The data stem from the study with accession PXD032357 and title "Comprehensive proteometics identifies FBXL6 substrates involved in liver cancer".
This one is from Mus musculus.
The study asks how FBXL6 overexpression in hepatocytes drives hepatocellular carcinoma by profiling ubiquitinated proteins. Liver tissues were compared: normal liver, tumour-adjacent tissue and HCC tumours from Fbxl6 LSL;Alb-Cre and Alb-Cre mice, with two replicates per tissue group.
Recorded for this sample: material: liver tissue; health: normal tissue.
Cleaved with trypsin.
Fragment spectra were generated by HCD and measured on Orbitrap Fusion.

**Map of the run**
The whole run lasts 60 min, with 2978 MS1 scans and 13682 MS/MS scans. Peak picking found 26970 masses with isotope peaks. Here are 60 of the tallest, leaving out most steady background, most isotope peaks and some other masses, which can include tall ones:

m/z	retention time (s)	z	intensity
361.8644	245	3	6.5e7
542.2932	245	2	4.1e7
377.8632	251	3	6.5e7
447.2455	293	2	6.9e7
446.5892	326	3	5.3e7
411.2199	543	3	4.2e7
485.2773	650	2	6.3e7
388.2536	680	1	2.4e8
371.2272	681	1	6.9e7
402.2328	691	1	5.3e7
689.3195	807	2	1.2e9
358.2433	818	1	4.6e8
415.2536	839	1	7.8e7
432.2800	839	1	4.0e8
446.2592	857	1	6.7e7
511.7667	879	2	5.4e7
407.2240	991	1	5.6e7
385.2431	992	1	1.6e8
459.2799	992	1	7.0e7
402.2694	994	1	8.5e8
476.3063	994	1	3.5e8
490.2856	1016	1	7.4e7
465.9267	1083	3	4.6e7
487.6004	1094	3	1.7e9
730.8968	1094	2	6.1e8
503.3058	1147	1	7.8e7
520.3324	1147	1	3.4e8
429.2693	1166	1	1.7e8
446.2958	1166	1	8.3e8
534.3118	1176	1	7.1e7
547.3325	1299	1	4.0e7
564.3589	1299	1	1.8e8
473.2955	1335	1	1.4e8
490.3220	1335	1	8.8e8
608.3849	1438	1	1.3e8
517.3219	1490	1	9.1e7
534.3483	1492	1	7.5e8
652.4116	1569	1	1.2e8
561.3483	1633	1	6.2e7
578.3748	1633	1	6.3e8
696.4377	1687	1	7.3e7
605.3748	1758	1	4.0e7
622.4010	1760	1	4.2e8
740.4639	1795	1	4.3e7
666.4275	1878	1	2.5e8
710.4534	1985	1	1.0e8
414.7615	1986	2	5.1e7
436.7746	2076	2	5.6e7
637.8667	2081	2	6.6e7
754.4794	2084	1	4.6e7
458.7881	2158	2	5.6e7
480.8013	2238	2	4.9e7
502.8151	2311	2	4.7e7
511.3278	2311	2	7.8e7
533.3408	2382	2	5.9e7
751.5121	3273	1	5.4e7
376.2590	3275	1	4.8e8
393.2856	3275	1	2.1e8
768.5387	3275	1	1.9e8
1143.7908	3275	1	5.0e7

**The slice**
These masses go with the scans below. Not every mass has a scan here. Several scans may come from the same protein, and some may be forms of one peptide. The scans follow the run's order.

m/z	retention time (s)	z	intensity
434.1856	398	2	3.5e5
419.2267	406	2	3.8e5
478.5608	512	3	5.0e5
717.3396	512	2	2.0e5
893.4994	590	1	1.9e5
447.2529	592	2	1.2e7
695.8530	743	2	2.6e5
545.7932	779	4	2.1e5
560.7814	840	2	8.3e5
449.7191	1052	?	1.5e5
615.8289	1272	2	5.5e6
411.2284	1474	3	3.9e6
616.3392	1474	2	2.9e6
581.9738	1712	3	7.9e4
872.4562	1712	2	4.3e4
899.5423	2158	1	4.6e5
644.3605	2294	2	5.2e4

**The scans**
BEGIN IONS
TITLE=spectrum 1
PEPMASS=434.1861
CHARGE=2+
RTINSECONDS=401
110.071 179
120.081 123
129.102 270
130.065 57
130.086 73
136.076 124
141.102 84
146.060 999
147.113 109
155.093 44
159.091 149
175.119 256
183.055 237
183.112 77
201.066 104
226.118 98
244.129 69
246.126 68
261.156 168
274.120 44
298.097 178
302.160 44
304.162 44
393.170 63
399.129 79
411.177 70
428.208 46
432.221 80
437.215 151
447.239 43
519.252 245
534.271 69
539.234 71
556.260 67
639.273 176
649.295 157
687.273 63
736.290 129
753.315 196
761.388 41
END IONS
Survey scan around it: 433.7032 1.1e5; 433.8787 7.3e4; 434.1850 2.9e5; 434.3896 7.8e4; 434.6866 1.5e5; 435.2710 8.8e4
Ion assignments: none made
Ranked matches: unassigned

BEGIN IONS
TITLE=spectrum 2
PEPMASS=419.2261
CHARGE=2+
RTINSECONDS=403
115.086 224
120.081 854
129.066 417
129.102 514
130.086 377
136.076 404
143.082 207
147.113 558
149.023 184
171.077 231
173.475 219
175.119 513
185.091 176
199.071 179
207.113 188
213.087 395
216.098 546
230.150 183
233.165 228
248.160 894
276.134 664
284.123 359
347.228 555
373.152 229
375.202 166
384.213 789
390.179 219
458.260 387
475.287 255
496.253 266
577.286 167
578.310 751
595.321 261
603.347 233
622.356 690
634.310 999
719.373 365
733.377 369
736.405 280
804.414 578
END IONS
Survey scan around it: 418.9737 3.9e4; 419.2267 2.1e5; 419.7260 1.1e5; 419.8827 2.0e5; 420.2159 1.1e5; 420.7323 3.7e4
Ion assignments: [(120.081, "F immonium"), (129.102, "y1-H2O"), (130.086, "y1-NH3"), (147.113, "y1"), (199.071, "b2-NH3"), (216.098, "b2"), (230.150, "y2-H2O"), (248.160, "y2"), (347.228, "y3"), (375.202, "int. FQV"), (390.179, "int. NFQ"), (458.260, "y4-NH3"), (475.287, "y4"), (622.356, "y5"), (719.373, "y6-NH3"), (736.405, "y6")]
Ranked matches: {"TNFQVTK": "confident"}
Source protein: Carbamoyl-phosphate synthase [ammonia], mitochondrial (Cps1, Q8C196)

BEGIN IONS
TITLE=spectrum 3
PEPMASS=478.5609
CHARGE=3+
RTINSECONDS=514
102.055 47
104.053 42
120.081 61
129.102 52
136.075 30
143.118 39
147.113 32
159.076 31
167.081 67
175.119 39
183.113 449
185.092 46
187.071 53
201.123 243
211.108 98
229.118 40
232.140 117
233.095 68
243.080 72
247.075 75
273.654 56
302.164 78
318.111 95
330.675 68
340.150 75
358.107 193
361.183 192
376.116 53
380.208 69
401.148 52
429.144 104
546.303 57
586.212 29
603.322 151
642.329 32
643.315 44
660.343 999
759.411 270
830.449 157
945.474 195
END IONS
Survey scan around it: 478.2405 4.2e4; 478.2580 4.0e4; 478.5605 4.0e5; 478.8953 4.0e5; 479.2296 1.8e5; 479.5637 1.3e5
Ion assignments: [(102.055, "a1"), (104.053, "M immonium"), (159.076, "int. DA-CO"), (175.119, "y1"), (187.071, "int. DA"), (201.123, "a2"), (211.108, "b2-H2O"), (229.118, "b2"), (232.140, "y2"), (247.075, "int. MD"), (302.164, "y4++"), (318.111, "int. MDA"), (330.675, "y5++"), (340.150, "b3-H2O"), (358.107, "int. EMD-H2O"), (361.183, "y3"), (376.116, "int. EMD"), (380.208, "y6++"), (586.212, "b5-H2O"), (603.322, "y4"), (642.329, "y5-H2O"), (643.315, "y5-NH3"), (660.343, "y5"), (759.411, "y6"), (830.449, "y7"), (945.474, "y8")]
Ranked matches: {"EVEMDAVGK(gg)EGR": "confident"}
Source protein: Carbamoyl-phosphate synthase [ammonia], mitochondrial (Cps1, Q8C196)

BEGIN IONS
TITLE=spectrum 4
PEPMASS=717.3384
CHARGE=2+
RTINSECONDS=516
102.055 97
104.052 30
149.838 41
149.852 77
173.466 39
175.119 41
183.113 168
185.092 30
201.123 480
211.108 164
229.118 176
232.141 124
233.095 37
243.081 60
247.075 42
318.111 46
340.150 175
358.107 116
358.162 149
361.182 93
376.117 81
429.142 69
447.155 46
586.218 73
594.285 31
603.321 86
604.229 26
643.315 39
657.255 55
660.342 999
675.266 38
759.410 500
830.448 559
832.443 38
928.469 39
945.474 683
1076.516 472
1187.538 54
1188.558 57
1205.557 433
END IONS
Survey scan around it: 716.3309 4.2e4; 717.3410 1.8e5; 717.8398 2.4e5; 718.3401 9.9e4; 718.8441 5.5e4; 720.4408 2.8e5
Same neutral mass as scan 3, in a different charge state and at about the same time. Shared peaks include scan 3's y1, y2, y3, y4, y5, y6, y7 and y8.
Ion assignments: [(102.055, "a1"), (104.052, "M immonium"), (175.119, "y1"), (201.123, "a2"), (211.108, "b2-H2O"), (229.118, "b2"), (232.141, "y2"), (247.075, "int. MD"), (318.111, "int. MDA"), (340.150, "b3-H2O"), (358.107, "int. EMD-H2O"), (358.162, "b3"), (361.182, "y3"), (376.117, "int. EMD"), (447.155, "int. EMDA"), (586.218, "b5-H2O"), (603.321, "y4"), (604.229, "b5"), (643.315, "y5-NH3"), (657.255, "b6-H2O"), (660.342, "y5"), (675.266, "b6"), (759.410, "y6"), (830.448, "y7"), (945.474, "y8"), (1076.516, "y9"), (1187.538, "y10-H2O"), (1205.557, "y10")]
Ranked matches: {"EVEMDAVGK(gg)EGR": "confident"}
Source protein: Carbamoyl-phosphate synthase [ammonia], mitochondrial (Cps1, Q8C196)

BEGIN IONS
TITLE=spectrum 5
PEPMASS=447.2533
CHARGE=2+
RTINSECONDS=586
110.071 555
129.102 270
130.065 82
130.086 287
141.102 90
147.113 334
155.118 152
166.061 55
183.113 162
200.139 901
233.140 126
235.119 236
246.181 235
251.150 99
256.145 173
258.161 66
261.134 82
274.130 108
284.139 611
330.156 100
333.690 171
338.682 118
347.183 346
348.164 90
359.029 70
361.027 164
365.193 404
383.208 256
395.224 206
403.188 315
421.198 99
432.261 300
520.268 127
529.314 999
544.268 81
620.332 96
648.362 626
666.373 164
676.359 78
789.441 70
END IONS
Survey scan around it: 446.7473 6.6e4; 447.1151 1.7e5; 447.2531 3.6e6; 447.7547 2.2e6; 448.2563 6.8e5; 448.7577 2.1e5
Ion assignments: [(110.071, "H immonium"), (129.102, "y1-H2O"), (130.086, "y1-NH3"), (147.113, "y1"), (200.139, "a2"), (235.119, "int. HP"), (246.181, "y2"), (251.150, "int. IH"), (256.145, "int. PW-CO"), (284.139, "int. PW"), (333.690, "y5++"), (347.183, "b3-H2O"), (348.164, "b3-NH3"), (365.193, "b3"), (383.208, "int. PWV"), (421.198, "int. HPW"), (432.261, "y3"), (520.268, "int. HPWV"), (529.314, "y4"), (666.373, "y5")]
Ranked matches: {"NIHPWVK": "confident"}
Source protein: Carbamoyl-phosphate synthase [ammonia], mitochondrial (Cps1, Q8C196)

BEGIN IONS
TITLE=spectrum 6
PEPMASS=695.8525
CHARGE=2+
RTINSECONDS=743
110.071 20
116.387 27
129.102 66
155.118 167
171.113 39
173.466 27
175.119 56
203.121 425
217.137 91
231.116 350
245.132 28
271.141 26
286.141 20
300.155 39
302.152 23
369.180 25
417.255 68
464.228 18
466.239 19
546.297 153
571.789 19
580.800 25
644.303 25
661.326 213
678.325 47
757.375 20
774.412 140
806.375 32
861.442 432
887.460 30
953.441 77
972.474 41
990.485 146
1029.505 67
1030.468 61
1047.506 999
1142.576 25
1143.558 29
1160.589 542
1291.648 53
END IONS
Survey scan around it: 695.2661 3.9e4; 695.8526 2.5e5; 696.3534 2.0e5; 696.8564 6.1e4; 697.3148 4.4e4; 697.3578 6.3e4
Ion assignments: [(171.113, "int. IG"), (175.119, "y1"), (203.121, "a2"), (217.137, "int. MI-CO"), (231.116, "b2"), (245.132, "int. MI"), (300.155, "int. IGE"), (302.152, "int. MIG"), (417.255, "y2"), (546.297, "y3"), (571.789, "y9-H2O++"), (580.800, "y9++"), (644.303, "y4-NH3"), (661.326, "y4"), (757.375, "y5-NH3"), (774.412, "y5"), (861.442, "y6"), (972.474, "y7-H2O"), (990.485, "y7"), (1029.505, "y8-H2O"), (1047.506, "y8"), (1142.576, "y9-H2O"), (1143.558, "y9-NH3"), (1160.589, "y9")]
Ranked matches: {"VMIGESIDEK(gg)R": "confident"}
Source protein: Carbamoyl-phosphate synthase [ammonia], mitochondrial (Cps1, Q8C196)

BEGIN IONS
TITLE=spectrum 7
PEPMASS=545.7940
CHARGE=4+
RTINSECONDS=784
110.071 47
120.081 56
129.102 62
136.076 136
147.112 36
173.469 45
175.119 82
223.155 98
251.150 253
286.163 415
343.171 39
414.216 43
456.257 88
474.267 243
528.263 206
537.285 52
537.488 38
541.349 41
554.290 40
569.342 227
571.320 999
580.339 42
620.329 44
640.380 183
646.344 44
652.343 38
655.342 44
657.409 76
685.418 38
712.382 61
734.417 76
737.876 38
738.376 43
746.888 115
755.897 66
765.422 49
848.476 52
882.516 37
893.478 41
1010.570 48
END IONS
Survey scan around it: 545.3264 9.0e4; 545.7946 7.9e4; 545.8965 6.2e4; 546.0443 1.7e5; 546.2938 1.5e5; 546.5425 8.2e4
Ion assignments: [(175.119, "y1"), (286.163, "y5++"), (343.171, "b3"), (456.257, "b4"), (474.267, "y4"), (537.285, "b17+++"), (541.349, "a5"), (554.290, "y5-NH3"), (569.342, "b5"), (571.320, "y5"), (640.380, "b6"), (646.344, "b13-H2O++"), (712.382, "b15++"), (746.888, "b16-H2O++"), (755.897, "b16++"), (882.516, "b7"), (1010.570, "b8")]
Ranked matches: {"RGEIIAK(gg)QGGGGAGGSVPGIER": "confident"}
Source protein: Heterogeneous nuclear ribonucleoprotein M (Hnrnpm, Q9D0E1)

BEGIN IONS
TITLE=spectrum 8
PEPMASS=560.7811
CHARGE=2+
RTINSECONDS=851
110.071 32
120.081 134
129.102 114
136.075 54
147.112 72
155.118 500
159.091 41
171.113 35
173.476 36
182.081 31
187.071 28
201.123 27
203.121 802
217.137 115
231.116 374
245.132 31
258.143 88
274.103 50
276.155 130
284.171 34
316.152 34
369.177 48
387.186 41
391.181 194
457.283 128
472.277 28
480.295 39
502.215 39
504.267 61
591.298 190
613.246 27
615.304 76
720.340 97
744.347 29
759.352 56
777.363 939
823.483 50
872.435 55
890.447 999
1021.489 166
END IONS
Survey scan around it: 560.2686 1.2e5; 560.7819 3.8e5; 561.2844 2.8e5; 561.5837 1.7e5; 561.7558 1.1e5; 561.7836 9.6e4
Against scan 6, this peptide measures about 270.14 Da lighter. Recurring here: scan 6's b2. Shifted by that mass: that scan's y2 to 147.112 (y1 here), y3 to 276.155 (y2 here), y4 to 391.181 (y3 here), y5 to 504.267 (y4 here), y6 to 591.298 (y5 here).
Ion assignments: [(129.102, "y1-H2O"), (147.112, "y1"), (171.113, "int. IG"), (187.071, "int. GE"), (201.123, "int. SI"), (203.121, "a2"), (217.137, "int. MI-CO"), (231.116, "b2"), (245.132, "int. MI"), (258.143, "y2-H2O"), (274.103, "int. GES"), (276.155, "y2"), (316.152, "int. SID"), (387.186, "int. IGES"), (391.181, "y3"), (504.267, "y4"), (591.298, "y5"), (720.340, "y6"), (759.352, "y7-H2O"), (777.363, "y7"), (872.435, "y8-H2O"), (890.447, "y8"), (1021.489, "y9")]
Ranked matches: {"VMIGESIDEK": "confident"}
Source protein: Carbamoyl-phosphate synthase [ammonia], mitochondrial (Cps1, Q8C196)

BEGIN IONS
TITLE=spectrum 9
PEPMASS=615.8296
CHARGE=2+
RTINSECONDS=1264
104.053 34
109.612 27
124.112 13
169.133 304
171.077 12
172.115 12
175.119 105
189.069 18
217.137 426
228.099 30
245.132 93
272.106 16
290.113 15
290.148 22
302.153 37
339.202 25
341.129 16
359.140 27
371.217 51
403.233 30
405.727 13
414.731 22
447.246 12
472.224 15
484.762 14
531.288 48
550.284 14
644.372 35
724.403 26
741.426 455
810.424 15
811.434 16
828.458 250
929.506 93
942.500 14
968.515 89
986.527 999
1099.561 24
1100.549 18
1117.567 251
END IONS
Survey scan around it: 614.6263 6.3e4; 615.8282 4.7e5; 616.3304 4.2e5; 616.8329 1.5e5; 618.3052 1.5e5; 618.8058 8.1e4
Ion assignments: [(104.053, "M immonium"), (175.119, "y1"), (189.069, "int. MG"), (217.137, "a2"), (245.132, "b2"), (290.148, "y2"), (302.153, "b3"), (339.202, "int. PLQ"), (371.217, "y6++"), (403.233, "y3"), (405.727, "y7-H2O++"), (414.731, "y7++"), (472.224, "b5-H2O"), (484.762, "y9-H2O++"), (531.288, "y4"), (550.284, "y10-H2O++"), (644.372, "y5"), (724.403, "y6-NH3"), (741.426, "y6"), (810.424, "b8-H2O"), (811.434, "y7-NH3"), (828.458, "y7"), (929.506, "y8"), (968.515, "y9-H2O"), (986.527, "y9"), (1099.561, "y10-H2O"), (1100.549, "y10-NH3"), (1117.567, "y10")]
Ranked matches: {"IMGTSPLQIDR": "confident"}
Source protein: Carbamoyl-phosphate synthase [ammonia], mitochondrial (Cps1, Q8C196)

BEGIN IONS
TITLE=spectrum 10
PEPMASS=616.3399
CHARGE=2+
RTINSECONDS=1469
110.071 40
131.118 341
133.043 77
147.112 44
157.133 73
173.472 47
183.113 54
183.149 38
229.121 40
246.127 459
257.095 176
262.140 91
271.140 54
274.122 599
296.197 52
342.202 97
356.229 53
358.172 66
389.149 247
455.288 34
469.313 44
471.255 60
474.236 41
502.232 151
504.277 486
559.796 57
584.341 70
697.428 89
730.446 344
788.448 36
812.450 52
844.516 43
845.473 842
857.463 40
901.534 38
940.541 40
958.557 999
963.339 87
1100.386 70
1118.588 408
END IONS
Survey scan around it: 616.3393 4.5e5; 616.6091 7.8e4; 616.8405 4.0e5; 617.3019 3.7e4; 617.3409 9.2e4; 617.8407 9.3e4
Ion assignments: [(133.043, "C(cam) immonium"), (147.112, "y1"), (246.127, "a2"), (262.140, "y2"), (274.122, "b2"), (342.202, "int. LDI"), (356.229, "int. LK(gg)"), (358.172, "int. K(gg)D"), (389.149, "int. C(cam)LD"), (455.288, "int. LDIL"), (469.313, "int. ILK(gg)"), (471.255, "int. LK(gg)D"), (474.236, "a4"), (502.232, "b4"), (504.277, "y3"), (559.796, "y8++"), (584.341, "int. DILK(gg)"), (730.446, "y5"), (845.473, "y6"), (940.541, "y7-H2O"), (958.557, "y7"), (1118.588, "y8")]
Ranked matches: {"IC(cam)LDILK(gg)DK": "confident"}
Source protein: Ubiquitin-conjugating enzyme E2 N (Ube2n, P61089) (or a close relative)

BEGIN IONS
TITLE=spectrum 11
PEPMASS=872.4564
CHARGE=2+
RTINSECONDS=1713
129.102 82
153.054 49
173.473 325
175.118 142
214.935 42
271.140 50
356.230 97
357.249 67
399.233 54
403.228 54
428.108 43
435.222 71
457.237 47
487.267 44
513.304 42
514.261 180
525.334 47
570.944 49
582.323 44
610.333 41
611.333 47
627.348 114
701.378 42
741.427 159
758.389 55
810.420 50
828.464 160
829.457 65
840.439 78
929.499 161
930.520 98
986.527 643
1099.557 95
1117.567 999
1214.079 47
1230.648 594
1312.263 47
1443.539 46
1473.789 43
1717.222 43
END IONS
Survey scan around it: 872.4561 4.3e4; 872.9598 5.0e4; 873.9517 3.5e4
Relative to scan 9, the neutral mass is about 513.25 Da heavier. The peaks in common include scan 9's y1, y3, y6, y7, y8, y9 and y10. Moved by the same mass: that scan's b2 to 758.389 (b6 here).
Ion assignments: [(175.118, "y1"), (356.230, "int. K(gg)I"), (399.233, "int. GVK(gg)"), (403.228, "y3"), (487.267, "int. K(gg)IM"), (514.261, "b4"), (627.348, "b5"), (741.427, "y6"), (758.389, "b6"), (828.464, "y7"), (929.499, "y8"), (986.527, "y9"), (1099.557, "y10-H2O"), (1117.567, "y10"), (1230.648, "y11")]
Ranked matches: {"N(deam)GVK(gg)IMGTSPLQIDR": "probable"}
Source protein: Carbamoyl-phosphate synthase [ammonia], mitochondrial (Cps1, Q8C196)

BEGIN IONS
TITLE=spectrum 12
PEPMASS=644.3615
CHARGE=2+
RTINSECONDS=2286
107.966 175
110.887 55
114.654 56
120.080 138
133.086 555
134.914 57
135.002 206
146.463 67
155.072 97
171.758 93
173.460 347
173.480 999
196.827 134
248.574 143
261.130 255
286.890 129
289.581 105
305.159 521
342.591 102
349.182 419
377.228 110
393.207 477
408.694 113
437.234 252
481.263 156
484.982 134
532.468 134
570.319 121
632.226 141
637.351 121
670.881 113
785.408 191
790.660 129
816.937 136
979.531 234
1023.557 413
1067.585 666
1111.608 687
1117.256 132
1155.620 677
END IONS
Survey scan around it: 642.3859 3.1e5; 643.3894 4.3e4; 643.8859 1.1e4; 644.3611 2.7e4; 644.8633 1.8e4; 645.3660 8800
Ion assignments: none made
Ranked matches: not identified

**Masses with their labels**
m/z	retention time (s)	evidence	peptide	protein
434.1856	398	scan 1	no label	-
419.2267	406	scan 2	TNFQVTK	Cps1
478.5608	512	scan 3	EVEMDAVGK(gg)EGR	Cps1
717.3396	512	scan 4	EVEMDAVGK(gg)EGR	Cps1
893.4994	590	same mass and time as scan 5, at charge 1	NIHPWVK	Cps1
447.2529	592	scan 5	NIHPWVK	Cps1
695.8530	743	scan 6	VMIGESIDEK(gg)R	Cps1
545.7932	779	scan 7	RGEIIAK(gg)QGGGGAGGSVPGIER	Hnrnpm
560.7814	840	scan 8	VMIGESIDEK	Cps1
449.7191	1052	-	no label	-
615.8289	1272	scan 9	IMGTSPLQIDR	Cps1
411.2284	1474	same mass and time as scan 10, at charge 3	IC(cam)LDILK(gg)DK	Ube2n (or a close relative)
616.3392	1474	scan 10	IC(cam)LDILK(gg)DK	Ube2n (or a close relative)
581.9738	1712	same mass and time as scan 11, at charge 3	N(deam)GVK(gg)IMGTSPLQIDR	Cps1
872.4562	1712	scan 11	N(deam)GVK(gg)IMGTSPLQIDR	Cps1
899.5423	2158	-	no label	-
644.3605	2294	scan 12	no label	-

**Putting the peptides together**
- Scans 2, 3, 4, 5, 6, 8, 9 and 11: 7 peptides of Carbamoyl-phosphate synthase [ammonia], mitochondrial (Cps1, Q8C196). These scans cover residues 936-942, 1071-1085, 1175-1186, 1282-1292 and 1465-1471 of its 1500 residues.